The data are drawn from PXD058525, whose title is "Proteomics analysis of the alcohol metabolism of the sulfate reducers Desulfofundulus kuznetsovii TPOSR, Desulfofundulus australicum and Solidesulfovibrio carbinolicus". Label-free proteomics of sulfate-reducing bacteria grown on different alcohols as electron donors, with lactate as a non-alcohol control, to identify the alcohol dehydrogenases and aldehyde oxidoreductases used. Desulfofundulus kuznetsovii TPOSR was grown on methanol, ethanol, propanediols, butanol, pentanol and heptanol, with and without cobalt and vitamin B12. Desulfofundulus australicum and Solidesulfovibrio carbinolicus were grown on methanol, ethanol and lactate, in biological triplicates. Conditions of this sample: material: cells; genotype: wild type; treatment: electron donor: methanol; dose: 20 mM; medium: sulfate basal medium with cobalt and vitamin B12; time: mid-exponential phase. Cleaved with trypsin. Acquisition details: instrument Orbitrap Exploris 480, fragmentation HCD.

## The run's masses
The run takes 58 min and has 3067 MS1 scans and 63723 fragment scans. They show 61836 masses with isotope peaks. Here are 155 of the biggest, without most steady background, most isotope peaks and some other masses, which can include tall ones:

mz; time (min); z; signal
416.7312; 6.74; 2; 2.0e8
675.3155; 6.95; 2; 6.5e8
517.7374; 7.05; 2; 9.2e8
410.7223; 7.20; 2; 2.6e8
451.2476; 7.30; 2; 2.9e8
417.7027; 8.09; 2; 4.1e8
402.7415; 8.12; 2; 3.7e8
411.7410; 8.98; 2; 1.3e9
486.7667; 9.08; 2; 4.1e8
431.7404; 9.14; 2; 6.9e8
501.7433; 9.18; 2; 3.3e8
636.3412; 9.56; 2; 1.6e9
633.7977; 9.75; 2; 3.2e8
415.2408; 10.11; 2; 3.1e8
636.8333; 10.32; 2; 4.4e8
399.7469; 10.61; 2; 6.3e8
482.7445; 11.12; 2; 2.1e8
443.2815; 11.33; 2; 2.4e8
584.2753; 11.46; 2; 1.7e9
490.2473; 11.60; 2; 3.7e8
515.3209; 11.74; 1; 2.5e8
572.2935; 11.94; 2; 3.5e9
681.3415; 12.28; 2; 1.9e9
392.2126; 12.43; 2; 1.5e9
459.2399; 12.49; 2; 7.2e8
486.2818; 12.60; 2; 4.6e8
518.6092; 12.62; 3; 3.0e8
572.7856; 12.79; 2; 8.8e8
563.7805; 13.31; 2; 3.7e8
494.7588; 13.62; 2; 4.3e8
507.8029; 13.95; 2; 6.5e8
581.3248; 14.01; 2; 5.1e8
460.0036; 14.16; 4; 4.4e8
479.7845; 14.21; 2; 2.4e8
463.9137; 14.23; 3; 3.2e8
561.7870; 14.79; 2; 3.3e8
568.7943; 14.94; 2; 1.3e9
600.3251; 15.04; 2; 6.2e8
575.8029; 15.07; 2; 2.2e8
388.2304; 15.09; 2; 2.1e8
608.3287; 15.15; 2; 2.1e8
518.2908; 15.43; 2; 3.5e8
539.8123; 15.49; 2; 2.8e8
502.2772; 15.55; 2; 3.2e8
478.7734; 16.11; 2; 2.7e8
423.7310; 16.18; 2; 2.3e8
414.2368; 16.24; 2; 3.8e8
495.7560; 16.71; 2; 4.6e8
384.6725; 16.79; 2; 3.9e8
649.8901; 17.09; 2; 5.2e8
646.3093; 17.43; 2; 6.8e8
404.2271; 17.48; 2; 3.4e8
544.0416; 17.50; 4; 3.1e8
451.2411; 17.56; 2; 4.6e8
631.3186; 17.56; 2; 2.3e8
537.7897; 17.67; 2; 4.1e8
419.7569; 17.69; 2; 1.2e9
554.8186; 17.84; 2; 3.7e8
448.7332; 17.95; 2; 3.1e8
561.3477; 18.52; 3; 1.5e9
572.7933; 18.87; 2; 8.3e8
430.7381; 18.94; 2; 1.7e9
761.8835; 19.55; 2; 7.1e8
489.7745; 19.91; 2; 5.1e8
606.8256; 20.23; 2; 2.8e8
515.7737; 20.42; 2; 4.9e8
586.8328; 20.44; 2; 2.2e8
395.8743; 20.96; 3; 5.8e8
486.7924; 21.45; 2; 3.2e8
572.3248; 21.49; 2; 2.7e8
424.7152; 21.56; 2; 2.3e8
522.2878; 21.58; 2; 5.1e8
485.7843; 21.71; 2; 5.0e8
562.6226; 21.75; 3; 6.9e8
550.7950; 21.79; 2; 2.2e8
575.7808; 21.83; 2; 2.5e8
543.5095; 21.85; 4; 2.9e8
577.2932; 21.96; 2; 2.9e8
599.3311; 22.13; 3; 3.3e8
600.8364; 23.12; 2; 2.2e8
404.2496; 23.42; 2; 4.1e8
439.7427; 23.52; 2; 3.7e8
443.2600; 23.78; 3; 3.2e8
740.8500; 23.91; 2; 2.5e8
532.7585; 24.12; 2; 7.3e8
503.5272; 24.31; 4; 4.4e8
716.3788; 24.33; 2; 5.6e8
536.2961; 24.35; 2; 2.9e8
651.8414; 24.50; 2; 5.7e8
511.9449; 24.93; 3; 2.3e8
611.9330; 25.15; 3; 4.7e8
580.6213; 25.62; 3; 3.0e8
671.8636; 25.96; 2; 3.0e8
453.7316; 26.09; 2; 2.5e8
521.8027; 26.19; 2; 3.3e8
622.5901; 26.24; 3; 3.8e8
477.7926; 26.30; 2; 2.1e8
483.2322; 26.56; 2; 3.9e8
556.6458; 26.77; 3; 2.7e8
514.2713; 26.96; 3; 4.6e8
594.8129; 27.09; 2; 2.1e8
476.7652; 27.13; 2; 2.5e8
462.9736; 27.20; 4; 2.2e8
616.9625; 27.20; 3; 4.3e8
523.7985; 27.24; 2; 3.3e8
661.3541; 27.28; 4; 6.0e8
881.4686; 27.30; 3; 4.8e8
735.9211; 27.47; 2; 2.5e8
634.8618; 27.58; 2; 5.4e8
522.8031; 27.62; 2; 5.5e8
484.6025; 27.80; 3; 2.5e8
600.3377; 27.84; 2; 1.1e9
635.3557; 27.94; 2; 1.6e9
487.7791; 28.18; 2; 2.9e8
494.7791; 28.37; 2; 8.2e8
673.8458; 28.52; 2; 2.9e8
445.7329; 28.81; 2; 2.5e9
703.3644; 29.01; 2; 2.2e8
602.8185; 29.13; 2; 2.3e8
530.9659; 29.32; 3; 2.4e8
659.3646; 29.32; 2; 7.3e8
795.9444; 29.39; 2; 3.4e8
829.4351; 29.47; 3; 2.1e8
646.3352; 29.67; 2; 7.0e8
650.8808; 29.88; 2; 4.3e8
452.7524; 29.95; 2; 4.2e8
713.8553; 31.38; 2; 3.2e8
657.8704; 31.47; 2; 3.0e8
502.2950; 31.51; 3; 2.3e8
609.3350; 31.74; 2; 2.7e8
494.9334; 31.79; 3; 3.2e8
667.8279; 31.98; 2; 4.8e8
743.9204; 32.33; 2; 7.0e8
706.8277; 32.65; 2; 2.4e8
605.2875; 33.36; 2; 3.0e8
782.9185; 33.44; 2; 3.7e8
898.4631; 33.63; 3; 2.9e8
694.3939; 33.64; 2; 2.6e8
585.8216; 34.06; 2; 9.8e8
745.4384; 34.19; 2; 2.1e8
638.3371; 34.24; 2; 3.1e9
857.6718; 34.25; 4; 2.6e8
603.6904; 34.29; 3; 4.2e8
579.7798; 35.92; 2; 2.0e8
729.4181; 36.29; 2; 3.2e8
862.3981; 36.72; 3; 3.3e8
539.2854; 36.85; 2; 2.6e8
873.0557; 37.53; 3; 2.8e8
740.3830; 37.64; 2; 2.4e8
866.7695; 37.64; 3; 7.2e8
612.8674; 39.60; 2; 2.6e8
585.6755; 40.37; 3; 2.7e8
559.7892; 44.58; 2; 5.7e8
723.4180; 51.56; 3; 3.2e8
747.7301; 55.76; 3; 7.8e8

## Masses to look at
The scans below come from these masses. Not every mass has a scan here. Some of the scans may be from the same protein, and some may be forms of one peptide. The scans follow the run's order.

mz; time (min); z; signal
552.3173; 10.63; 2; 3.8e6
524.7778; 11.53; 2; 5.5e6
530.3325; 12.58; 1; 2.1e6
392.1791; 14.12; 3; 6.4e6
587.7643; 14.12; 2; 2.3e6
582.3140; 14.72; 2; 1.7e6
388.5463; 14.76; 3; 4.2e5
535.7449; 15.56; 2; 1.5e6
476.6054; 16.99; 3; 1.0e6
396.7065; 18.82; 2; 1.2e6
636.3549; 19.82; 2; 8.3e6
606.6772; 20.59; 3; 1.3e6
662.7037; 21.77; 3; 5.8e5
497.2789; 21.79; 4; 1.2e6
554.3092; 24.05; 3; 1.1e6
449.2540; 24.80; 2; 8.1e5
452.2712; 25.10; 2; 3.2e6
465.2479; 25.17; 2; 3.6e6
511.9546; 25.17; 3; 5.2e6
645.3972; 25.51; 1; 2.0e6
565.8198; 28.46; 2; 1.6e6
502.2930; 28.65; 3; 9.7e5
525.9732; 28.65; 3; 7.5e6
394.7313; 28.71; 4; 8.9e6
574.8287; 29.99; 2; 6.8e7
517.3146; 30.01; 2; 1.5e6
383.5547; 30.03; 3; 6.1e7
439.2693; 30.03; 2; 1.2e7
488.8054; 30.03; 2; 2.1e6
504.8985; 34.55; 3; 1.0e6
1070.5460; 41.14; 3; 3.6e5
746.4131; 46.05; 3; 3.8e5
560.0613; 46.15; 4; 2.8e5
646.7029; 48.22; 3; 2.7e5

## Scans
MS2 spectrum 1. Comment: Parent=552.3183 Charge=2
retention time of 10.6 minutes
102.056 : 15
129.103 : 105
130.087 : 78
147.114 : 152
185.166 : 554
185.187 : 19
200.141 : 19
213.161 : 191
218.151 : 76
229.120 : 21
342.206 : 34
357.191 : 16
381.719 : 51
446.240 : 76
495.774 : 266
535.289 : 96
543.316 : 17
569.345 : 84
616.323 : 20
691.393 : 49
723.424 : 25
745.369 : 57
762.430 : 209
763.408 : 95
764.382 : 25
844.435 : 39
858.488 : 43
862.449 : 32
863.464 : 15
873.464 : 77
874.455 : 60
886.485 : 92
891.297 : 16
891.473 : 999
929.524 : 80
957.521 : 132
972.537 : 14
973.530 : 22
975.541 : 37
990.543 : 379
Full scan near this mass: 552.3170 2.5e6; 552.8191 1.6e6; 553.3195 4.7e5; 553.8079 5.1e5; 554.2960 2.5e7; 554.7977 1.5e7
Shortlist:
  IVEARPGYAK (confident)
Source protein: Esterase (C3Y92_13065, A0A4P6HM56, Solidesulfovibrio carbinolicus)
Peaks accounted for:
y1	147.114
y2	218.151
y5	535.289
y6	691.393
y7	762.430
y7(2+)	381.719
y8	891.473
y8(2+)	446.240
y9	990.543
y9(2+)	495.774
b2	213.161
b3	342.206
b5	569.345
b7	723.424
b8	886.485
b9	957.521
y1-18	129.103
y1-17	130.087
y2-18	200.141
y8-18	873.464
y8-17	874.455
y9-18	972.537
a2	185.166
a8	858.488
a9	929.524
precursor-18(2+)	543.316
internal VE	229.120
internal EAR	357.191
imm(E)	102.056

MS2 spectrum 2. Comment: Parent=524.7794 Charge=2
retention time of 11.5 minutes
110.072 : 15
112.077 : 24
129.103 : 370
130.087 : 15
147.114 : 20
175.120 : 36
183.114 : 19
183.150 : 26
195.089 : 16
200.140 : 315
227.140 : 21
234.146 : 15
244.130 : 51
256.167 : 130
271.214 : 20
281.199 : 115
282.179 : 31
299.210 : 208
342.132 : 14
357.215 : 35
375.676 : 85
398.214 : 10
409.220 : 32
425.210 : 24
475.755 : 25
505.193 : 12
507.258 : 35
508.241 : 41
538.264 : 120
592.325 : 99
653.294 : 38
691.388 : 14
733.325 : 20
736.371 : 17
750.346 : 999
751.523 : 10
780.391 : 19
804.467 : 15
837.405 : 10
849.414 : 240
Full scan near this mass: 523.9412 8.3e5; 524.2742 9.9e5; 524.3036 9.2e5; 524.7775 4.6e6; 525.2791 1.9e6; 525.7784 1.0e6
Shortlist:
  AKVPDEYAR (confident)
Source protein: Glutamate--cysteine ligase (C3Y92_10885, A0A4P6I1N4, Solidesulfovibrio carbinolicus)
Peaks accounted for:
y1	175.120
y3	409.220
y4	538.264
y5	653.294
y6	750.346
y6(2+)	375.676
y7	849.414
y7(2+)	425.210
b2	200.140
b3	299.210
y6-17	733.325
b2-17	183.114
b3-18	281.199
b3-17	282.179
a3	271.214
internal PDE	342.132
internal PDEY	505.193

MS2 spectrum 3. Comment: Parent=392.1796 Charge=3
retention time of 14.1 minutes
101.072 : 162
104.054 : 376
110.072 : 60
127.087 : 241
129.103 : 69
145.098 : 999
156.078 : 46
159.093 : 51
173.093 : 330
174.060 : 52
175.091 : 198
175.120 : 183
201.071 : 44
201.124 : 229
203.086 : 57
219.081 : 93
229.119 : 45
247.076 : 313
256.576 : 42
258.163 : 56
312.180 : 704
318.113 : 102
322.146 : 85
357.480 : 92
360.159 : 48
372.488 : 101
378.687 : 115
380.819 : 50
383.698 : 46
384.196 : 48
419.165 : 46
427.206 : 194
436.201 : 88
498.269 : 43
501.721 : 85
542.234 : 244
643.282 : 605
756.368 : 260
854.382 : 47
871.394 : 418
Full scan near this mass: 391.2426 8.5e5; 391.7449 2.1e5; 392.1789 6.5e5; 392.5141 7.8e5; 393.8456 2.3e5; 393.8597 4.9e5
Shortlist:
  TAMDLTDDHR (confident)
Source protein: Esterase (C3Y92_13065, A0A4P6HM56, Solidesulfovibrio carbinolicus)
Peaks accounted for:
y1	175.120
y2	312.180
y3	427.206
y4	542.234
y5	643.282
y5(2+)	322.146
y6	756.368
y6(2+)	378.687
y7	871.394
y7(2+)	436.201
y8(2+)	501.721
b2	173.093
b4	419.165
a2	145.098
internal AM-28	175.091
internal DL-28	201.124
internal AM	203.086
internal MD-28	219.081
internal DL	229.119
internal MD	247.076
internal AMD	318.113
internal MDL	360.159
imm(M)	104.054
imm(H)	110.072

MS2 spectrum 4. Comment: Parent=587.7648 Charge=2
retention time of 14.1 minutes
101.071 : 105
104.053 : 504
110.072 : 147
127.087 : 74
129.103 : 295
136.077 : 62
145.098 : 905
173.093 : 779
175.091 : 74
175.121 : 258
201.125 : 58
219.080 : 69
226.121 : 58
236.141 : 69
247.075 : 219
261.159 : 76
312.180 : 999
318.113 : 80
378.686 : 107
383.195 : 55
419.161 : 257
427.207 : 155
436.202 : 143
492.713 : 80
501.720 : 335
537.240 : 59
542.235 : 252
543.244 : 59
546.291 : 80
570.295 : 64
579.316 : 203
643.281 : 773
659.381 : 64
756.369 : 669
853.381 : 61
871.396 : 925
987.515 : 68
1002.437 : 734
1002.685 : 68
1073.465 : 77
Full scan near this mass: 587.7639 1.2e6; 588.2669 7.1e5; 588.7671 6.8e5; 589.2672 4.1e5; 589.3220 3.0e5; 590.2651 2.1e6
The same neutral mass as scan 3, at another charge and at about the same time. Shared peaks include scan 3's y3, y4, y5, y6, y6(2+), y7, y7(2+) and y8(2+).
Shortlist:
  TAMDLTDDHR (confident)
Source protein: Esterase (C3Y92_13065, A0A4P6HM56, Solidesulfovibrio carbinolicus)
Peaks accounted for:
y1	175.121
y2	312.180
y3	427.207
y4	542.235
y5	643.281
y6	756.369
y6(2+)	378.686
y7	871.396
y7(2+)	436.202
y8	1002.437
y8(2+)	501.720
y9	1073.465
y9(2+)	537.240
b2	173.093
b4	419.161
y7-18	853.381
y8-18(2+)	492.713
a2	145.098
internal MD-28	219.080
internal MD	247.075
internal AMD	318.113
imm(M)	104.053
imm(H)	110.072

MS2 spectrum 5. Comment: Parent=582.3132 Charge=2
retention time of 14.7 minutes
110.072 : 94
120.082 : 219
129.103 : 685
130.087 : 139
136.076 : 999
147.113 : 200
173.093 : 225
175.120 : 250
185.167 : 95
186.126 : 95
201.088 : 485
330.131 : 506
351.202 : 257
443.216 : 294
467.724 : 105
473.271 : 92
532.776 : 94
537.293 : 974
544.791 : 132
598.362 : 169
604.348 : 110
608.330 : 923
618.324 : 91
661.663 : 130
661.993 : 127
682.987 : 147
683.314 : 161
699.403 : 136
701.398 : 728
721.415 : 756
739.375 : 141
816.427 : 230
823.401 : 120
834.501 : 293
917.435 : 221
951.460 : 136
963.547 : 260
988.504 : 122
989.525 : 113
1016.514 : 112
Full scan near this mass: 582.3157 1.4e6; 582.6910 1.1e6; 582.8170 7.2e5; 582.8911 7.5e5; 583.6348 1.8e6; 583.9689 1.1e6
Shortlist:
  AEELLAPHGAR (confident)
Source protein: Glutamate--cysteine ligase (C3Y92_10885, A0A4P6I1N4, Solidesulfovibrio carbinolicus)
Peaks accounted for:
y1	175.120
y5	537.293
y6	608.330
y7	721.415
y8	834.501
y9	963.547
b2	201.088
b3	330.131
b4	443.216
y9-18(2+)	473.271
a2	173.093
imm(H)	110.072

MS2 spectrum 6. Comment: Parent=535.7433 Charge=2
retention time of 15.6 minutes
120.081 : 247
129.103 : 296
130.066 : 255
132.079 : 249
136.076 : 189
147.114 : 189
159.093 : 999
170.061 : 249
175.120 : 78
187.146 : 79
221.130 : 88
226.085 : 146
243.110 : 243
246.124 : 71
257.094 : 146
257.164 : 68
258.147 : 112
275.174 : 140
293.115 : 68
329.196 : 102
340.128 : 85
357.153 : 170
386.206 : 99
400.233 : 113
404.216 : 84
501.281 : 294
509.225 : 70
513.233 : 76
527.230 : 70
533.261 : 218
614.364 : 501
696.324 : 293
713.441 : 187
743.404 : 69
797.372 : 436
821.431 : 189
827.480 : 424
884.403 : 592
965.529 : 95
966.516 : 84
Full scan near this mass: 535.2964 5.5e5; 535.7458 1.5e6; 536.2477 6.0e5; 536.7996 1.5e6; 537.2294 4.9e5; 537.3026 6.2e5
Shortlist:
  WSTYEEQK (fairly confident)
Source protein: Glutamate--cysteine ligase (C3Y92_10885, A0A4P6I1N4, Solidesulfovibrio carbinolicus)
Peaks accounted for:
y1	147.114
y2	275.174
y3	404.216
y4	533.261
y5	696.324
y6	797.372
y7	884.403
y1-18	129.103
y2-18	257.164
y2-17	258.147
y3-18	386.206
a2	246.124
precursor-17(2+)	527.230
internal YE	293.115
imm(Y)	136.076
imm(W)	159.093

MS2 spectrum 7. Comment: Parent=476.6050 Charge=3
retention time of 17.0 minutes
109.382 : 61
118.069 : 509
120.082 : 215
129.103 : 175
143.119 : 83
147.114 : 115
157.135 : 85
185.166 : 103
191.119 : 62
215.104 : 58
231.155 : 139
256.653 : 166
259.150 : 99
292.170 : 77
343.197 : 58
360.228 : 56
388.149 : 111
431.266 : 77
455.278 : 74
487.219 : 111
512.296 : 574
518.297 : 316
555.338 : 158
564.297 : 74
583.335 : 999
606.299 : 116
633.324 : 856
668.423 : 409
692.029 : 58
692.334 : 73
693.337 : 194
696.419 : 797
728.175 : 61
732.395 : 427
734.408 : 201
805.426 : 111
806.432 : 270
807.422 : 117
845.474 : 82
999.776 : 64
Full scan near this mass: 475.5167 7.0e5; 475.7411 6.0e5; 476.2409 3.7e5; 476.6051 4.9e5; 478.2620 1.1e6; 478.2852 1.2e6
Shortlist:
  RLGQGALVDSANVK (confident)
Source protein: Large ribosomal subunit protein bL35 (rpmI, A0A4P6HNF3, Solidesulfovibrio carbinolicus)
Peaks accounted for:
y1	147.114
y3	360.228
y4	431.266
y5	518.297
y6	633.324
y7	732.395
y8	845.474
b4	455.278
b5	512.296
b5(2+)	256.653
b6	583.335
b6(2+)	292.170
b7	696.419
y1-18	129.103
y3-17	343.197
a6	555.338
a7	668.423
internal VD	215.104
internal DSAN	388.149

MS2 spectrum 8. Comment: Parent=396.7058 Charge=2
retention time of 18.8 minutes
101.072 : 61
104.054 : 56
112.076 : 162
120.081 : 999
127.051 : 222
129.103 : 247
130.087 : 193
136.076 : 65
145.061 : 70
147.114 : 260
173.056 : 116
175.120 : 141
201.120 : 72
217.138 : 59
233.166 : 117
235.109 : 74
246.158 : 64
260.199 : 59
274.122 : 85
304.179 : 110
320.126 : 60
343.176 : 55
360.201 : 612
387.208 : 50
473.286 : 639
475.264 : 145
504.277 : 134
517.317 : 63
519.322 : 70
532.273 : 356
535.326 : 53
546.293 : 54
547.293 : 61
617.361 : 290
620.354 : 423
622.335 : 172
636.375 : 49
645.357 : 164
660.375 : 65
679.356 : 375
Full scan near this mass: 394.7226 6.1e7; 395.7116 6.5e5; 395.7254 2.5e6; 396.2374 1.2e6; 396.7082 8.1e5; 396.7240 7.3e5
Shortlist:
  GDFLNAR (confident)
Source protein: Glutamate--cysteine ligase (C3Y92_10885, A0A4P6I1N4, Solidesulfovibrio carbinolicus)
Peaks accounted for:
y1	175.120
y2	246.158
y3	360.201
y4	473.286
y5	620.354
b2	173.056
b3	320.126
y3-17	343.176
a2	145.061
imm(F)	120.081

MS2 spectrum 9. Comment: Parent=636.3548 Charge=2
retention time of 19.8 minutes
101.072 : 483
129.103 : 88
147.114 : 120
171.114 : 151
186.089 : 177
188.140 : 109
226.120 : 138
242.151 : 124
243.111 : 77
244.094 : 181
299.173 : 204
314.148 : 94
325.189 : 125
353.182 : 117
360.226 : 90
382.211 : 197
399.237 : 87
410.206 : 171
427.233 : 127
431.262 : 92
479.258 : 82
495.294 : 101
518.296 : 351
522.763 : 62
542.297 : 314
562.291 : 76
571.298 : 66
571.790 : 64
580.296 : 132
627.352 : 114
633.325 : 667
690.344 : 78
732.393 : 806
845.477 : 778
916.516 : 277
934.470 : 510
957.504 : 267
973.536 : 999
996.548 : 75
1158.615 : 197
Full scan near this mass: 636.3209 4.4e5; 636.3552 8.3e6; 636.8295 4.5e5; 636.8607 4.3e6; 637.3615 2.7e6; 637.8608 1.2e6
Relative to scan 7, this peptide measures about 156.10 Da lighter. Recurring here: scan 7's y1, y3, y4, y5, y6, y7 and y8. Shifted by that mass: scan 7's b4 to 299.173 (b3 here), b6 to 427.233 (b5 here).
Shortlist:
  LGQGALVDSANVK (confident)
Source protein: Large ribosomal subunit protein bL35 (rpmI, A0A4P6HNF3, Solidesulfovibrio carbinolicus)
Peaks accounted for:
y1	147.114
y3	360.226
y4	431.262
y5	518.296
y6	633.325
y7	732.393
y8	845.477
y9	916.516
y10	973.536
y12	1158.615
b2	171.114
b3	299.173
b5	427.233
y1-18	129.103
y11-18(2+)	542.297
y12-17(2+)	571.298
b5-17	410.206
a5	399.237
precursor-18(2+)	627.352
internal GQ	186.089
internal GAL	242.151
internal GQG	243.111
internal GQGA	314.148
imm(Q)	101.072

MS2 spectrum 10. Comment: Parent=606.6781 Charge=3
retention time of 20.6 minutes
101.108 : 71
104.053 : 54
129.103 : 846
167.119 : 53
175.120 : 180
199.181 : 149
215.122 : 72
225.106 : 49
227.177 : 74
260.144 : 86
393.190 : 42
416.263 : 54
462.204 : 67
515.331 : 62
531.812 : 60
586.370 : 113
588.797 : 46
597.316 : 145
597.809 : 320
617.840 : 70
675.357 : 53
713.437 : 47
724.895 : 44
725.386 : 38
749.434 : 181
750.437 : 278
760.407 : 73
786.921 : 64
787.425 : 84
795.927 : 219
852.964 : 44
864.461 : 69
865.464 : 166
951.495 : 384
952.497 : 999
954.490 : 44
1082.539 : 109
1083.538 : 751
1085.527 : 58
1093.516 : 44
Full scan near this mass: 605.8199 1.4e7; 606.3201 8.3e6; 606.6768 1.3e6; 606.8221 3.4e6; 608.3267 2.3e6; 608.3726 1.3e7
Shortlist:
  ILAAVDGDYRPTTIRR picked at isotope +1 (fairly confident)
Source protein: Glutamate--cysteine ligase (C3Y92_10885, A0A4P6I1N4, Solidesulfovibrio carbinolicus)
Peaks accounted for:
y1	175.120
y8(2+)	531.812
y10(2+)	617.840
y11(2+)	675.357
y12(2+)	724.895
y13(2+)	760.407
y14(2+)	795.927
b2	227.177
y14-18(2+)	786.921
a2	199.181
y14-18(2+) isotope	787.425

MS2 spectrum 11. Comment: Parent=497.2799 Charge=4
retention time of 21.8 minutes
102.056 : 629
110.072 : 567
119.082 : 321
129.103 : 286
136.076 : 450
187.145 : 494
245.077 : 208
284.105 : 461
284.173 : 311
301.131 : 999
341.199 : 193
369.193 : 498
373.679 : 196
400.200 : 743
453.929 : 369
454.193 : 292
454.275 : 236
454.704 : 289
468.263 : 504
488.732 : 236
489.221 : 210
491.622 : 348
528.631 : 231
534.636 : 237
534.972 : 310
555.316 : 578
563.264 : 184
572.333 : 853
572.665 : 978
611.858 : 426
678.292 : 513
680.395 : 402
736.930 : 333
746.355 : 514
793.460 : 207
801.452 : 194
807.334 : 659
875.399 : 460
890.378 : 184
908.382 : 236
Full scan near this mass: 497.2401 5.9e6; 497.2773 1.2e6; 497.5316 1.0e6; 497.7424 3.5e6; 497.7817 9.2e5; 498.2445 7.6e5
Shortlist:
  DGVLELHLPRQEKAQPR (fairly confident)
Source protein: Molecular chaperone Hsp20 (C3Y92_04350, A0A4P6HHB9, Solidesulfovibrio carbinolicus)
Peaks accounted for:
y9(2+)	555.316
y10(2+)	611.858
y11(2+)	680.395
y11(3+)	453.929
y12(2+)	736.930
y12(3+)	491.622
y13(2+)	801.452
y13(3+)	534.636
y14(3+)	572.333
imm(E)	102.056
imm(H)	110.072
y13(3+) isotope	534.972
y14(3+) isotope	572.665

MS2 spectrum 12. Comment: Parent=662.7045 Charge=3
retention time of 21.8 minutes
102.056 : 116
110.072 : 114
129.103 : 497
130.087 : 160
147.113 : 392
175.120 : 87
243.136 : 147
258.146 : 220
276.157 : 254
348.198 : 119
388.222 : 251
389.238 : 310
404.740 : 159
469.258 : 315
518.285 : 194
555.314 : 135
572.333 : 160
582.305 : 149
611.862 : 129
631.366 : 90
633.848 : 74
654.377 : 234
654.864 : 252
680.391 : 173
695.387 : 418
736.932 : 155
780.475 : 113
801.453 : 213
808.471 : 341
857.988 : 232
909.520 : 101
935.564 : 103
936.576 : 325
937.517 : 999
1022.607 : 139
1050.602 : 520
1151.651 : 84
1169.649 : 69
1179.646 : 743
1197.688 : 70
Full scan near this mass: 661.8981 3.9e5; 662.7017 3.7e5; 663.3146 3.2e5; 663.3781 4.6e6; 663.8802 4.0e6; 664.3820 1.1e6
The same neutral mass as scan 11, at another charge and at about the same time. Recurring here: scan 11's y9(2+), y10(2+), y11(2+), y12(2+), y13(2+) and y14(3+).
Shortlist:
  DGVLELHLPRQEKAQPR (fairly confident)
Source protein: Molecular chaperone Hsp20 (C3Y92_04350, A0A4P6HHB9, Solidesulfovibrio carbinolicus)
Peaks accounted for:
y1	175.120
y9(2+)	555.314
y10(2+)	611.862
y11(2+)	680.391
y12(2+)	736.932
y13(2+)	801.453
y14(2+)	857.988
y14(3+)	572.333
imm(E)	102.056
imm(H)	110.072

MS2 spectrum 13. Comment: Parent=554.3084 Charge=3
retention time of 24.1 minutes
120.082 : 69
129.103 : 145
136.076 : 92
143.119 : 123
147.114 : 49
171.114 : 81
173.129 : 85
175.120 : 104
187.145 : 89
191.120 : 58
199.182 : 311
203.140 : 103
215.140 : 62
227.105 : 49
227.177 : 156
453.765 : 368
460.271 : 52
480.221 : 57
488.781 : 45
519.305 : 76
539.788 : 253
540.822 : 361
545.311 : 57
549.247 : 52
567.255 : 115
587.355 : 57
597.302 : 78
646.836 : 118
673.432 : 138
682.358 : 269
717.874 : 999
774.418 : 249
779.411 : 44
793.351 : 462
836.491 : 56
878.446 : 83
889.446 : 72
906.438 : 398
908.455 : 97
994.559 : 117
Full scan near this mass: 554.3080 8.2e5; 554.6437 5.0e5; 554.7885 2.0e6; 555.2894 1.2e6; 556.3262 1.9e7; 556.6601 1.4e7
Shortlist:
  ILAAVDGDYRPTTIR (confident)
Source protein: Glutamate--cysteine ligase (C3Y92_10885, A0A4P6I1N4, Solidesulfovibrio carbinolicus)
Peaks accounted for:
y1	175.120
y5	587.355
y7(2+)	453.765
y9(2+)	539.788
y10(2+)	597.302
y11(2+)	646.836
y12(2+)	682.358
y13(2+)	717.874
y14(2+)	774.418
b2	227.177
a2	199.182
internal AV-28	143.119
internal AV	171.114
internal TI-28	187.145
internal TI	215.140
imm(Y)	136.076

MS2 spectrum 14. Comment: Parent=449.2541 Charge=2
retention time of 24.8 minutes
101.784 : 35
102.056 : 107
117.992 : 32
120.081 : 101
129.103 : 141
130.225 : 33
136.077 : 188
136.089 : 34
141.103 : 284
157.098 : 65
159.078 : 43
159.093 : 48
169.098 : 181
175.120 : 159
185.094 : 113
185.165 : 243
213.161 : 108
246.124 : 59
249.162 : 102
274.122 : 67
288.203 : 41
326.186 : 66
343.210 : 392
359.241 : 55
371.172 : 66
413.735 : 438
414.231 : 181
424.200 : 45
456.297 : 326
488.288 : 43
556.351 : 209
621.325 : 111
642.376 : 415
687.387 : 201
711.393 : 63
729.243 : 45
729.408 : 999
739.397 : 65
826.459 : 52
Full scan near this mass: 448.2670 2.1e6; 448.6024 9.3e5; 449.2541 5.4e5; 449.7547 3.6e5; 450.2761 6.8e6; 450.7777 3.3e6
Shortlist:
  APSWIPAR (confident)
Source protein: Glutamate--cysteine ligase (C3Y92_10885, A0A4P6I1N4, Solidesulfovibrio carbinolicus)
Peaks accounted for:
y1	175.120
y3	343.210
y4	456.297
y5	642.376
y6	729.408
y7	826.459
y7(2+)	413.735
b2	169.098
y3-17	326.186
y6-18	711.393
b4-18	424.200
a2	141.103
internal PS-28	157.098
internal PS	185.094
internal SW-28	246.124
internal SW	274.122
internal PSW	371.172
imm(W)	159.093

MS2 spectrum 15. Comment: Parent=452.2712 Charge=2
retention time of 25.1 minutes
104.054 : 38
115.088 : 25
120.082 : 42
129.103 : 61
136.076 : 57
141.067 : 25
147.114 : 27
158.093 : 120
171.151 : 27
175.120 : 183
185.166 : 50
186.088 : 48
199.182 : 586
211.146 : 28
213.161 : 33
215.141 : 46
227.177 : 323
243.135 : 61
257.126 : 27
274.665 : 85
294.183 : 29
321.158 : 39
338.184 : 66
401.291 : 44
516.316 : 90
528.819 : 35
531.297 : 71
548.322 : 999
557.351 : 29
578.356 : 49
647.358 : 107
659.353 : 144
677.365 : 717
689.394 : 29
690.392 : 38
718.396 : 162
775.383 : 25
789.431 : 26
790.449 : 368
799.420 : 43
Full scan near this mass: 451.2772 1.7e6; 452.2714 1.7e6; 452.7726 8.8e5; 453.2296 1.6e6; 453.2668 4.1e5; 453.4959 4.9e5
Shortlist:
  ILEPLYR (confident)
Source protein: Glutamate--cysteine ligase (C3Y92_10885, A0A4P6I1N4, Solidesulfovibrio carbinolicus)
Peaks accounted for:
y1	175.120
y2	338.184
y4	548.322
y4(2+)	274.665
y5	677.365
y6	790.449
b2	227.177
y1-17	158.093
y2-17	321.158
y4-17	531.297
y5-18	659.353
a2	199.182
internal PL	211.146
internal LE-28	215.141
internal LE	243.135
imm(Y)	136.076
Likely interfering peptide: NAAMDILR, 2+, precursor 452.24. Ions: b2 186.088, b3 257.126, y3 401.291, y4 516.316, y5 647.358, y6 718.396, y7 789.431

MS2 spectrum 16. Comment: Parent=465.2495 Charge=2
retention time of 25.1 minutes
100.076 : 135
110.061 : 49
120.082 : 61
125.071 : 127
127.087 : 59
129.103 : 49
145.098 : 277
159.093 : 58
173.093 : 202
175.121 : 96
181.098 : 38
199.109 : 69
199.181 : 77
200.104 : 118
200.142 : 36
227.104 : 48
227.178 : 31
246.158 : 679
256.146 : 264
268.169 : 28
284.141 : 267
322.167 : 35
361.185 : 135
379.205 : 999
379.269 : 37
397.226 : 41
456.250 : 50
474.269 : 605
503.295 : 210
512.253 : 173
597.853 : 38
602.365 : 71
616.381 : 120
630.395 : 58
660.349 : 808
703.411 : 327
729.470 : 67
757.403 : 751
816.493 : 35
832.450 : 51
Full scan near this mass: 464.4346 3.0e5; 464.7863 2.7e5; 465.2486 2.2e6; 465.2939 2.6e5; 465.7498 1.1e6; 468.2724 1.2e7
Shortlist:
  ATPWLDAR (confident)
Source protein: Glutamate--cysteine ligase (C3Y92_10885, A0A4P6I1N4, Solidesulfovibrio carbinolicus)
Peaks accounted for:
y1	175.121
y2	246.158
y3	361.185
y4	474.269
y5	660.349
y6	757.403
y6(2+)	379.205
b2	173.093
y5-17(2+)	322.167
a2	145.098
internal TP-18	181.098
internal TP	199.109
internal PW-28	256.146
internal PW	284.141
internal PWL	397.226
internal PWLD	512.253
imm(W)	159.093
Likely interfering peptide: LLTVQSLR, 2+, precursor 465.30. Ions: b2 227.178, y4 503.295, y5 602.365, y6 703.411, y7 816.493

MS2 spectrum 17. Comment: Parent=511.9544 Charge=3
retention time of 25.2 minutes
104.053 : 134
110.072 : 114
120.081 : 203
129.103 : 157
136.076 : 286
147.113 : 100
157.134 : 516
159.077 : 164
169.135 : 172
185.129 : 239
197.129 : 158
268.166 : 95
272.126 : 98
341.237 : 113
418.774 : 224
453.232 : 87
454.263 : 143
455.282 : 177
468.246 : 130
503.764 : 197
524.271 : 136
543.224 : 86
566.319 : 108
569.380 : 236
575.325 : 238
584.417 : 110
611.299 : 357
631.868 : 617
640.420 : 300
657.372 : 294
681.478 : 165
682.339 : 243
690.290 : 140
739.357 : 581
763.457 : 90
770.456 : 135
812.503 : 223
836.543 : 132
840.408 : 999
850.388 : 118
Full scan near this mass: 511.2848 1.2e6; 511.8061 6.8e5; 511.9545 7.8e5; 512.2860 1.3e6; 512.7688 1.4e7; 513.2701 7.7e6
Compared with scan 12, this peptide measures about 452.25 Da lighter. Moved by the same mass, divided by the ion's charge: scan 12's y11(2+) to 454.263 (y7(2+) here), y13(2+) to 575.325 (y9(2+) here), y14(2+) to 631.868 (y10(2+) here).
Shortlist:
  DGVLELHLPRQEK (confident)
Source protein: Molecular chaperone Hsp20 (C3Y92_04350, A0A4P6HHB9, Solidesulfovibrio carbinolicus)
Peaks accounted for:
y1	147.113
y5	657.372
y6	770.456
y7(2+)	454.263
y9(2+)	575.325
y10(2+)	631.868
b3	272.126
y1-18	129.103
y9-18(2+)	566.319
imm(H)	110.072

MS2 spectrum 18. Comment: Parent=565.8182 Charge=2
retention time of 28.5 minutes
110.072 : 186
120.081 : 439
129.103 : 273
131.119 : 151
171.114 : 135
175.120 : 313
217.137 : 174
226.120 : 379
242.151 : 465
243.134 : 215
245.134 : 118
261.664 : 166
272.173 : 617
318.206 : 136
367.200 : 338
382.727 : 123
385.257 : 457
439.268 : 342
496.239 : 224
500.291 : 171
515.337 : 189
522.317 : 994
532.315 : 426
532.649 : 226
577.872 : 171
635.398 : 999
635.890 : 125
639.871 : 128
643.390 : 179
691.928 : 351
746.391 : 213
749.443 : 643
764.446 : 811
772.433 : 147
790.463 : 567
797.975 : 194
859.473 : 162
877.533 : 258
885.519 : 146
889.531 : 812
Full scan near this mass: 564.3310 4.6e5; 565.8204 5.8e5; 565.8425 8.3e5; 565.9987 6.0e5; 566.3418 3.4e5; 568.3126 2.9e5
Shortlist:
  D[-18.0106]GVLELHLPR (fairly confident)
Source protein: Molecular chaperone Hsp20 (C3Y92_04350, A0A4P6HHB9, Solidesulfovibrio carbinolicus)
Peaks accounted for:
y1	175.120
y2	272.173
y3	385.257
y4	522.317
y5	635.398
y5(2+)	318.206
y6	764.446
y6(2+)	382.727
y7	877.533
y7(2+)	439.268
b4	367.200
b5	496.239
b7	746.391
b8	859.473
a3	226.120
internal LE	243.134
imm(H)	110.072

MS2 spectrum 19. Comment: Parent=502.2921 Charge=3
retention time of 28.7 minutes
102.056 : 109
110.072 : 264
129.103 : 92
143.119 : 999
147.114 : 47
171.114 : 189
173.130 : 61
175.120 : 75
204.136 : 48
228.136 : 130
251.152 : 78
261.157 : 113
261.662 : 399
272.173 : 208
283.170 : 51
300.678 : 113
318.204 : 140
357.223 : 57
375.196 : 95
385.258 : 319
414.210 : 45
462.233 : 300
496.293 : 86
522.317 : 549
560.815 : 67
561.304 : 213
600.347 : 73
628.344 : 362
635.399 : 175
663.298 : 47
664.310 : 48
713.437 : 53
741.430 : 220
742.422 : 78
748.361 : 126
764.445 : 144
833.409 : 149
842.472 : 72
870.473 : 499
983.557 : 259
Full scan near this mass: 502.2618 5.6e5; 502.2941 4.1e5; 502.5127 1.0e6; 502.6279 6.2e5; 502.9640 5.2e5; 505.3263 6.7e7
Against scan 18, this peptide measures about 374.23 Da heavier. The peaks in common include that scan's y1, y2, y3, y4, y5, y5(2+) and y6. Shifted by that mass: that scan's b4 to 741.430 (b7 here), b5 to 870.473 (b8 here).
Shortlist:
  SLRDGVLELHLPR (confident)
Source protein: Molecular chaperone Hsp20 (C3Y92_04350, A0A4P6HHB9, Solidesulfovibrio carbinolicus)
Peaks accounted for:
y1	175.120
y2	272.173
y3	385.258
y4	522.317
y4(2+)	261.662
y5	635.399
y5(2+)	318.204
y6	764.445
b3	357.223
b6	628.344
b7	741.430
b8	870.473
b9	983.557
b10(2+)	560.815
a2	173.130
a6	600.347
a7	713.437
a8	842.472
precursor-18(3+)	496.293
internal LH	251.152
imm(E)	102.056
imm(H)	110.072

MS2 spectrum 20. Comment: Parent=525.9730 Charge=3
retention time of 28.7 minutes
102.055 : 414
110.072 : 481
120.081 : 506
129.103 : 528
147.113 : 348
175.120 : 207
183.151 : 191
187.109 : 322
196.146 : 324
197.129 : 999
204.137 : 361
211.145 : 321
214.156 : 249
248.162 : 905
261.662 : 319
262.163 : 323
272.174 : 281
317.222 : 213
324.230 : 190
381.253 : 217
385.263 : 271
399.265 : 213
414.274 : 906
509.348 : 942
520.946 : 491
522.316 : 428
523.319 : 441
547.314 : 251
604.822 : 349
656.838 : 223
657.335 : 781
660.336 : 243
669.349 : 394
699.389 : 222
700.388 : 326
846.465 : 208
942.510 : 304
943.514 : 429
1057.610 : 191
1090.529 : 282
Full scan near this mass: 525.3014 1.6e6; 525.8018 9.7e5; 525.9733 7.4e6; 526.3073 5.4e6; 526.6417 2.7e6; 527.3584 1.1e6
Relative to scan 19, this peptide measures about 71.04 Da heavier. The two peak together, so the shorter may have broken off the longer in the ion source. Shared peaks include that scan's y1, y2, y3, y4 and y4(2+). Moved by the same mass: that scan's b6 to 699.389 (b7 here).
Shortlist:
  ASLRDGVLELHLPR (fairly confident)
Source protein: Molecular chaperone Hsp20 (C3Y92_04350, A0A4P6HHB9, Solidesulfovibrio carbinolicus)
Peaks accounted for:
y1	175.120
y2	272.174
y3	385.263
y4	522.316
y4(2+)	261.662
b7	699.389
imm(E)	102.055
imm(H)	110.072

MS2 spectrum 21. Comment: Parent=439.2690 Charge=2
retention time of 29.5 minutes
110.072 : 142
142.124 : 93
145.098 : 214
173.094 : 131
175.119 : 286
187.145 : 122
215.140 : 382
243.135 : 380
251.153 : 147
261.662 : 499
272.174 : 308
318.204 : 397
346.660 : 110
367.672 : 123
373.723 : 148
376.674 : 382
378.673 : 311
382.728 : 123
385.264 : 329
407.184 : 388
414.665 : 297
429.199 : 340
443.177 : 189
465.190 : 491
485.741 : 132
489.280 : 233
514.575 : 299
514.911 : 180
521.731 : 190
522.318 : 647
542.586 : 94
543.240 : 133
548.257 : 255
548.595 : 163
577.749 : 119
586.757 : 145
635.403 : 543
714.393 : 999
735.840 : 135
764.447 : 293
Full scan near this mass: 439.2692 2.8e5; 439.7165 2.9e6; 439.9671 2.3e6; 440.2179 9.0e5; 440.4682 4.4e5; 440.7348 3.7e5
Against scan 19, this peptide measures about 627.33 Da lighter. The peaks in common include scan 19's y1, y2, y4, y4(2+), y5, y5(2+) and y6. Moved by the same mass: scan 19's b8 to 243.135 (b2 here).
Shortlist:
  LELHLPR (confident)
Source protein: Molecular chaperone Hsp20 (C3Y92_04350, A0A4P6HHB9, Solidesulfovibrio carbinolicus)
Peaks accounted for:
y1	175.119
y2	272.174
y4	522.318
y4(2+)	261.662
y5	635.403
y5(2+)	318.204
y6	764.447
y6(2+)	382.728
b2	243.135
y6-18(2+)	373.723
a2	215.140
imm(H)	110.072

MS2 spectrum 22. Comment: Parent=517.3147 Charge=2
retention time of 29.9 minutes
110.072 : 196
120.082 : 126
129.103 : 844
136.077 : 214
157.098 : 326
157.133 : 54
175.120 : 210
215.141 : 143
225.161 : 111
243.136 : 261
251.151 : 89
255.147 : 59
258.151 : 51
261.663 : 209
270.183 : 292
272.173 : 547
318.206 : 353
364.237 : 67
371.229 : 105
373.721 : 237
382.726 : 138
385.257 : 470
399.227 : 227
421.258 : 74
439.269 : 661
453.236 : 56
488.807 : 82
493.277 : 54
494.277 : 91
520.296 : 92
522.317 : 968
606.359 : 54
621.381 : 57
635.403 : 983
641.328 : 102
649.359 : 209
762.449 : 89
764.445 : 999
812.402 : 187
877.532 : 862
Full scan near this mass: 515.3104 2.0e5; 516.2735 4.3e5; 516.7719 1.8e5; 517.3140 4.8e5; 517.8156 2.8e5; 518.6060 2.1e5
Compared with scan 21, the neutral mass is about 156.09 Da heavier. The two peak together, so the shorter may have broken off the longer in the ion source. Shared peaks include scan 21's y1, y2, y4, y4(2+), y5, y5(2+), y6 and y6(2+). Shifted by that mass: scan 21's b2 to 399.227 (b4 here).
Shortlist:
  GVLELHLPR (confident)
Source protein: Molecular chaperone Hsp20 (C3Y92_04350, A0A4P6HHB9, Solidesulfovibrio carbinolicus)
Peaks accounted for:
y1	175.120
y2	272.173
y3	385.257
y4	522.317
y4(2+)	261.663
y5	635.403
y5(2+)	318.206
y6	764.445
y6(2+)	382.726
y7	877.532
y7(2+)	439.269
y8(2+)	488.807
b2	157.098
b3	270.183
b4	399.227
b7	762.449
y2-17	255.147
y6-18(2+)	373.721
a2	129.103
a4	371.229
internal LE-28	215.141
internal LE	243.136
internal LH	251.151
internal LHL	364.237
internal LELH	493.277
imm(H)	110.072

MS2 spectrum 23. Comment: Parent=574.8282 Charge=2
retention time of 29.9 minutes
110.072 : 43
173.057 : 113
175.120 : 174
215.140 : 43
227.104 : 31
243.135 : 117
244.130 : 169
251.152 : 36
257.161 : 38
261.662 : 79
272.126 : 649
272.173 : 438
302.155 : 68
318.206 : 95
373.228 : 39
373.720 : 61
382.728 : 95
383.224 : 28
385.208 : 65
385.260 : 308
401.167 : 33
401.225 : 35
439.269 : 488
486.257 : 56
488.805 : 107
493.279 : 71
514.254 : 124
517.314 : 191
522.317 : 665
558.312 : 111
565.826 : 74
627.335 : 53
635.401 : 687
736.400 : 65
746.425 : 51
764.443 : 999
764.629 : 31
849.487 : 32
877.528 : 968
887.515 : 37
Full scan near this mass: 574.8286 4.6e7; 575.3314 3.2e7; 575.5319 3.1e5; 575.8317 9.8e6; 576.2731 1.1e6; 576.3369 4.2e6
Against scan 18, this peptide measures about 18.02 Da heavier. Shared peaks include scan 18's y3, y4, y5, y5(2+), y6, y6(2+), y7 and y7(2+). Shifted by that mass: scan 18's b5 to 514.254.
Shortlist:
  DGVLELHLPR (confident)
Source protein: Molecular chaperone Hsp20 (C3Y92_04350, A0A4P6HHB9, Solidesulfovibrio carbinolicus)
Peaks accounted for:
y1	175.120
y2	272.173
y3	385.260
y4	522.317
y5	635.401
y5(2+)	318.206
y6	764.443
y6(2+)	382.728
y7	877.528
y7(2+)	439.269
y8(2+)	488.805
y9(2+)	517.314
b2	173.057
b3	272.126
b4	385.208
b5	514.254
b6	627.335
y6-18	746.425
y6-18(2+)	373.720
a3	244.130
a5	486.257
precursor-18(2+)	565.826
internal LE-28	215.140
internal LE	243.135
internal LH	251.152
internal LELH	493.279
imm(H)	110.072

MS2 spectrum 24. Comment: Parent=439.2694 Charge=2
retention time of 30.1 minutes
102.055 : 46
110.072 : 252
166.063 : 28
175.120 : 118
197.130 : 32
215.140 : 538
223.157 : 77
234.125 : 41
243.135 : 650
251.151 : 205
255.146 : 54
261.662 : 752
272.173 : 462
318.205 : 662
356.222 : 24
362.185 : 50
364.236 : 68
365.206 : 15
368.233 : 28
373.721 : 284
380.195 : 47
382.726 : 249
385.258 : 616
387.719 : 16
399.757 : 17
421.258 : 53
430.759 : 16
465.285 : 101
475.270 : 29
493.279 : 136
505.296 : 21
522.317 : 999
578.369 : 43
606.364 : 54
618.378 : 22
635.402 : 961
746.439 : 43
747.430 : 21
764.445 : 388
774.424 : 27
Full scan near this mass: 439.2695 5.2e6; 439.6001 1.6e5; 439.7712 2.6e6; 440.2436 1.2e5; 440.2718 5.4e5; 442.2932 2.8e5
The same precursor as scan 21. Recurring here: scan 21's y1, y2, y4, y4(2+), y5, y5(2+), y6 and y6(2+).
Shortlist:
  LELHLPR (confident)
Source protein: Molecular chaperone Hsp20 (C3Y92_04350, A0A4P6HHB9, Solidesulfovibrio carbinolicus)
Peaks accounted for:
y1	175.120
y2	272.173
y3	385.258
y4	522.317
y4(2+)	261.662
y5	635.402
y5(2+)	318.205
y6	764.445
y6(2+)	382.726
b2	243.135
b3	356.222
b4	493.279
b5	606.364
y2-17	255.146
y3-17	368.233
y4-17	505.296
y5-17	618.378
y6-18	746.439
y6-18(2+)	373.721
b4-18	475.270
a2	215.140
a4	465.285
a5	578.369
precursor-17(2+)	430.759
internal LH-28	223.157
internal LH	251.151
internal ELH-18	362.185
internal LHL	364.236
internal ELH	380.195
imm(E)	102.055
imm(H)	110.072

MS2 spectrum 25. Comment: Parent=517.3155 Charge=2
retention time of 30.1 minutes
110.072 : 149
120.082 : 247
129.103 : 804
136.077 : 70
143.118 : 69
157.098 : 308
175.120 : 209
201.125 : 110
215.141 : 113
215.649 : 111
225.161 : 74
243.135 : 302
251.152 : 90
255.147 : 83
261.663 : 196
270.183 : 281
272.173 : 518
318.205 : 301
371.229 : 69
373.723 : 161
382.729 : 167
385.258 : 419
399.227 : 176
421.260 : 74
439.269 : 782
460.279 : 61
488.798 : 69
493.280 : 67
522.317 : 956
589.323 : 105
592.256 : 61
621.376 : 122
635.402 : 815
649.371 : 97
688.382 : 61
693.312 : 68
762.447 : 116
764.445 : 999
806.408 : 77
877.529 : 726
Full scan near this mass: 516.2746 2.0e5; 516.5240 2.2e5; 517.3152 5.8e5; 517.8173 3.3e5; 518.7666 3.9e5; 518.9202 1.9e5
The same precursor as scan 22 and at about the same time. Recurring here: scan 22's y4(2+), y5, y5(2+), y6, y6(2+), y7, y7(2+) and y8(2+).
Shortlist:
  GVLELHLPR (confident)
Source protein: Molecular chaperone Hsp20 (C3Y92_04350, A0A4P6HHB9, Solidesulfovibrio carbinolicus)
Peaks accounted for:
y1	175.120
y2	272.173
y3	385.258
y4	522.317
y4(2+)	261.663
y5	635.402
y5(2+)	318.205
y6	764.445
y6(2+)	382.729
y7	877.529
y7(2+)	439.269
y8(2+)	488.798
b2	157.098
b3	270.183
b4	399.227
b6	649.371
y2-17	255.147
y6-18(2+)	373.723
a2	129.103
a4	371.229
a6	621.376
internal LE-28	215.141
internal LE	243.135
internal LH	251.152
internal LELH	493.280
imm(H)	110.072

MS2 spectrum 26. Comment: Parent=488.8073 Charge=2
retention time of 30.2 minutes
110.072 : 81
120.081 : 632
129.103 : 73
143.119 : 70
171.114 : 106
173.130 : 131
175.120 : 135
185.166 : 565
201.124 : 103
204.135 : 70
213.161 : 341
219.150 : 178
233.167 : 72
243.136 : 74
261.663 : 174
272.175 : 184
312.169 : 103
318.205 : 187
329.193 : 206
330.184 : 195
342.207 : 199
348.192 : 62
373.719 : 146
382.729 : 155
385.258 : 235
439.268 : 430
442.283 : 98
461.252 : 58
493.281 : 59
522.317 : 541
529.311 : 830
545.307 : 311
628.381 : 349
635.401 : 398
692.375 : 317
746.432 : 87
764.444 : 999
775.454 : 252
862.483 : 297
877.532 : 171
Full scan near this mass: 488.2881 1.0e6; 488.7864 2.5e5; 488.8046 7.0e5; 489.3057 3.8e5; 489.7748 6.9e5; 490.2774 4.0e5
Against scan 22, the neutral mass is about 57.01 Da lighter. The two peak together, so the shorter may have broken off the longer in the ion source. The peaks in common include scan 22's y4, y4(2+), y5, y5(2+), y6, y6(2+), y7 and y7(2+). Shifted by that mass: that scan's b4 to 342.207 (b3 here).
Shortlist:
  VLELHLPR (fairly confident)
Source protein: Molecular chaperone Hsp20 (C3Y92_04350, A0A4P6HHB9, Solidesulfovibrio carbinolicus)
Peaks accounted for:
y1	175.120
y2	272.175
y3	385.258
y4	522.317
y4(2+)	261.663
y5	635.401
y5(2+)	318.205
y6	764.444
y6(2+)	382.729
y7	877.532
y7(2+)	439.268
b2	213.161
b3	342.207
y6-18	746.432
y6-18(2+)	373.719
a2	185.166
internal LE	243.136
internal LELH	493.281
imm(H)	110.072

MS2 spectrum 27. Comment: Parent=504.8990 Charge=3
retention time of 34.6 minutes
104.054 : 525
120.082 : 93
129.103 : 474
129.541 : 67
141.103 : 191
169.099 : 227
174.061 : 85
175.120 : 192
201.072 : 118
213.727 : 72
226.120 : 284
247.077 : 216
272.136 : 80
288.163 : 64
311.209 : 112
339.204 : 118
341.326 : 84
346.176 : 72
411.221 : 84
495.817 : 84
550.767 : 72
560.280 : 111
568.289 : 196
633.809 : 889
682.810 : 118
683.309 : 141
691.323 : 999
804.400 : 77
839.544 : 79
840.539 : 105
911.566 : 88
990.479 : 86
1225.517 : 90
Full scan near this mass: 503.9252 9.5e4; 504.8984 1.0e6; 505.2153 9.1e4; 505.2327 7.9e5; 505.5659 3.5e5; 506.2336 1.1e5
Shortlist:
  MDMQWFLDRDR (confident)
Source protein: Esterase (C3Y92_13065, A0A4P6HM56, Solidesulfovibrio carbinolicus)
Peaks accounted for:
y1	175.120
y6(2+)	411.221
y8(2+)	568.289
y9(2+)	633.809
y10(2+)	691.323
b2	247.077
y2-18	272.136
y6-17	804.400
y7-17	990.479
y10-17(2+)	682.810
imm(M)	104.054
imm(F)	120.082
y10-17(2+) isotope	683.309

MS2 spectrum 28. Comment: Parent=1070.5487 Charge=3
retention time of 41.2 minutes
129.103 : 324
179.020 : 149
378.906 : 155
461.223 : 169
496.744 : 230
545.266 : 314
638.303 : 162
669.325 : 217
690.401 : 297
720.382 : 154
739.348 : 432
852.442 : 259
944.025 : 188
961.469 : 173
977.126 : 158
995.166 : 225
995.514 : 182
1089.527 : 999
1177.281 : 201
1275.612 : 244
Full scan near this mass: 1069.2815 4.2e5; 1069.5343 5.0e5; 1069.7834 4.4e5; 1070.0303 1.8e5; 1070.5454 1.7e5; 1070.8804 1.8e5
Shortlist:
  LLPTGAHPLMDPFTETVLWPHESSEIYK picked at isotope +1 (tentative)
Source protein: Glutamate--cysteine ligase (C3Y92_10885, A0A4P6I1N4, Solidesulfovibrio carbinolicus), if the peptide is right
Peaks accounted for:
y8(2+)	496.744
y9	1089.527
y9(2+)	545.266
y10	1275.612
y10(2+)	638.303
b7	690.401
y1-18	129.103
b16-18(2+)	852.442

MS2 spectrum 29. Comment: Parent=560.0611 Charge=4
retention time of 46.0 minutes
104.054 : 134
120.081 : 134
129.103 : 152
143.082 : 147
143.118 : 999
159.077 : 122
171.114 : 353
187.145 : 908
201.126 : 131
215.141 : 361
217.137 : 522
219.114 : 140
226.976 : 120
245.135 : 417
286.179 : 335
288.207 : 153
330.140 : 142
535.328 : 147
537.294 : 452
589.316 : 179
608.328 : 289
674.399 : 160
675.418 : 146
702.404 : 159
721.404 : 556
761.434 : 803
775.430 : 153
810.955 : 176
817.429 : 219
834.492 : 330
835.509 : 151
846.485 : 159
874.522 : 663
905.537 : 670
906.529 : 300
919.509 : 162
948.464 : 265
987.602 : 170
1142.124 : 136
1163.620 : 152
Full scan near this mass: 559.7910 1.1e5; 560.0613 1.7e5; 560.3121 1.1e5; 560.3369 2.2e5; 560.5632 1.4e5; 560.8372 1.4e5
Compared with scan 5, the neutral mass is about 1073.60 Da heavier. Recurring here: that scan's y5, y6, y7 and y8.
Shortlist:
  GLSAAFAASVAKAEELLAPHGAR (fairly confident)
Source protein: Glutamate--cysteine ligase (C3Y92_10885, A0A4P6I1N4, Solidesulfovibrio carbinolicus)
Peaks accounted for:
y5	537.294
y6	608.328
y7	721.404
y8	834.492
y11	1163.620
y18(2+)	919.509
b2	171.114
a2	143.118
imm(F)	120.081

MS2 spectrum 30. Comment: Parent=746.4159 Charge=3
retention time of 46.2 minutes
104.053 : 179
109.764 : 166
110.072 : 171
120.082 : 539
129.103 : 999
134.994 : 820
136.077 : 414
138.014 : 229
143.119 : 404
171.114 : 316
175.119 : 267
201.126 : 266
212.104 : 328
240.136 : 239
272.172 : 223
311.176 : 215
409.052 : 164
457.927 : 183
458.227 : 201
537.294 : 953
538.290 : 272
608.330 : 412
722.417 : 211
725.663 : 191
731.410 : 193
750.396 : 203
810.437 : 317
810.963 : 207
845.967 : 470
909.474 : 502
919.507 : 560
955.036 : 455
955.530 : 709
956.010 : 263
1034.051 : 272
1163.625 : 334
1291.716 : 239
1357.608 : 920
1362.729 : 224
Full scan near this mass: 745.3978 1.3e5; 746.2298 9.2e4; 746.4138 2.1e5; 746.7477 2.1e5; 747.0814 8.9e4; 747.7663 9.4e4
The same neutral mass as scan 29, in a different charge state and at about the same time. Recurring here: scan 29's b2, y5, y6, y11 and y18(2+).
Shortlist:
  GLSAAFAASVAKAEELLAPHGAR (fairly confident)
Source protein: Glutamate--cysteine ligase (C3Y92_10885, A0A4P6I1N4, Solidesulfovibrio carbinolicus)
Peaks accounted for:
y1	175.119
y5	537.294
y6	608.330
y11	1163.625
y12	1291.716
y13	1362.729
y14(2+)	731.410
y16(2+)	810.437
y17(2+)	845.967
y18(2+)	919.507
y19(2+)	955.036
y21(2+)	1034.051
b2	171.114
y10-17(2+)	538.290
y14-18(2+)	722.417
b3-18	240.136
b4-18	311.176
b16-17(2+)	750.396
a2	143.119
internal LS	201.126
internal KAEE	458.227
imm(H)	110.072
imm(F)	120.082
y19(2+) isotope	955.530

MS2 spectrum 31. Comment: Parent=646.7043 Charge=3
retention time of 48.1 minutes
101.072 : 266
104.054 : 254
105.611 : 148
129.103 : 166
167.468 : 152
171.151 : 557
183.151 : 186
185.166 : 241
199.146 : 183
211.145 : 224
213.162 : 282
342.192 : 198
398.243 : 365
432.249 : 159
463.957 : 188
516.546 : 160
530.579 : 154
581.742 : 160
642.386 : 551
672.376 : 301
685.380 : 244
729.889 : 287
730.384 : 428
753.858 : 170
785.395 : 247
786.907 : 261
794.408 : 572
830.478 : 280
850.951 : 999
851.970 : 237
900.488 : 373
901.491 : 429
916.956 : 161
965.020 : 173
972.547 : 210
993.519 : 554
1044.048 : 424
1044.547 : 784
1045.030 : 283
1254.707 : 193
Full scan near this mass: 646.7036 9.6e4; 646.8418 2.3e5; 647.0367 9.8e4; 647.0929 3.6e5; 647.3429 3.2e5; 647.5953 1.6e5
Shortlist:
  VLMPIMPALAASTPILDGK (fairly confident)
Source protein: Glutamate--cysteine ligase (C3Y92_10885, A0A4P6I1N4, Solidesulfovibrio carbinolicus)
Peaks accounted for:
y4	432.249
y6	642.386
y8	830.478
y9	901.491
y10	972.547
b2	213.162
b6	685.380
y1-18	129.103
a2	185.166
imm(M)	104.054

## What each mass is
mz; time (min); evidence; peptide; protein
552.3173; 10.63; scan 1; IVEARPGYAK; Esterase (A0A4P6HM56)
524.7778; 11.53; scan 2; AKVPDEYAR; Glutamate--cysteine ligase (A0A4P6I1N4)
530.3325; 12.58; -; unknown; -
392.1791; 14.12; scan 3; TAMDLTDDHR; Esterase (A0A4P6HM56)
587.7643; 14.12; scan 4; TAMDLTDDHR; Esterase (A0A4P6HM56)
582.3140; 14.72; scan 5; AEELLAPHGAR; Glutamate--cysteine ligase (A0A4P6I1N4)
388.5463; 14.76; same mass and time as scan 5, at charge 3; AEELLAPHGAR; Glutamate--cysteine ligase (A0A4P6I1N4)
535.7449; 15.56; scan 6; WSTYEEQK; Glutamate--cysteine ligase (A0A4P6I1N4)
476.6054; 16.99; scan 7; RLGQGALVDSANVK; rpmI
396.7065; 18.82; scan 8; GDFLNAR; Glutamate--cysteine ligase (A0A4P6I1N4)
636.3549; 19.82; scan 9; LGQGALVDSANVK; rpmI
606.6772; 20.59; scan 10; ILAAVDGDYRPTTIRR picked at isotope +1; Glutamate--cysteine ligase (A0A4P6I1N4)
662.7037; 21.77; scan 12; DGVLELHLPRQEKAQPR; Molecular chaperone Hsp20 (A0A4P6HHB9)
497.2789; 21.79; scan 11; DGVLELHLPRQEKAQPR; Molecular chaperone Hsp20 (A0A4P6HHB9)
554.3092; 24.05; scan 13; ILAAVDGDYRPTTIR; Glutamate--cysteine ligase (A0A4P6I1N4)
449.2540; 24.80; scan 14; APSWIPAR; Glutamate--cysteine ligase (A0A4P6I1N4)
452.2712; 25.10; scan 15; ILEPLYR; Glutamate--cysteine ligase (A0A4P6I1N4)
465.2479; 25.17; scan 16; ATPWLDAR; Glutamate--cysteine ligase (A0A4P6I1N4)
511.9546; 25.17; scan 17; DGVLELHLPRQEK; Molecular chaperone Hsp20 (A0A4P6HHB9)
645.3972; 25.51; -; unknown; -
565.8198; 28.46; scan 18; D[-18.0106]GVLELHLPR; Molecular chaperone Hsp20 (A0A4P6HHB9)
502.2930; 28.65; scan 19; SLRDGVLELHLPR; Molecular chaperone Hsp20 (A0A4P6HHB9)
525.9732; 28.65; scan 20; ASLRDGVLELHLPR; Molecular chaperone Hsp20 (A0A4P6HHB9)
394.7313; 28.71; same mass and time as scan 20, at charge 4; ASLRDGVLELHLPR; Molecular chaperone Hsp20 (A0A4P6HHB9)
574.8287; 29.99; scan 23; DGVLELHLPR; Molecular chaperone Hsp20 (A0A4P6HHB9)
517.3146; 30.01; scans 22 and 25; GVLELHLPR; Molecular chaperone Hsp20 (A0A4P6HHB9)
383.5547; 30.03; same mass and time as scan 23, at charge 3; DGVLELHLPR; Molecular chaperone Hsp20 (A0A4P6HHB9)
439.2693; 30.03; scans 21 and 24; LELHLPR; Molecular chaperone Hsp20 (A0A4P6HHB9)
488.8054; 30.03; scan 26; VLELHLPR; Molecular chaperone Hsp20 (A0A4P6HHB9)
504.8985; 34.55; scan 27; MDMQWFLDRDR; Esterase (A0A4P6HM56)
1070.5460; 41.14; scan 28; LLPTGAHPLMDPFTETVLWPHESSEIYK picked at isotope +1 (uncertain); Glutamate--cysteine ligase (A0A4P6I1N4), if the peptide is right
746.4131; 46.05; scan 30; GLSAAFAASVAKAEELLAPHGAR; Glutamate--cysteine ligase (A0A4P6I1N4)
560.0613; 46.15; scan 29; GLSAAFAASVAKAEELLAPHGAR; Glutamate--cysteine ligase (A0A4P6I1N4)
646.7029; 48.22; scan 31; VLMPIMPALAASTPILDGK; Glutamate--cysteine ligase (A0A4P6I1N4)

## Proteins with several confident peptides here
- Scans 1, 3, 4 and 27: 3 peptides of Esterase (C3Y92_13065, A0A4P6HM56, Solidesulfovibrio carbinolicus). These scans cover residues 1-11 and 20-39 of its 134 residues.
- Scans 2, 5, 6, 8, 10, 13, 14, 15, 16, 29, 30 and 31: 11 peptides of Glutamate--cysteine ligase (C3Y92_10885, A0A4P6I1N4, Solidesulfovibrio carbinolicus). These scans cover residues 76-98, 166-192, 225-231, 244-250, 294-301, 322-330, 336-343 and 380-395 of its 421 residues. Scan 28 may belong here too.
- Scans 7 and 9: 2 peptides of Large ribosomal subunit protein bL35 (rpmI, A0A4P6HNF3, Solidesulfovibrio carbinolicus). These scans cover residues 43-56 of its 65 residues.
- Scans 11, 12, 17, 18, 19, 20, 21, 22, 23, 24, 25 and 26: 8 peptides of Molecular chaperone Hsp20 (C3Y92_04350, A0A4P6HHB9, Solidesulfovibrio carbinolicus). These scans cover residues 95-115 of its 122 residues.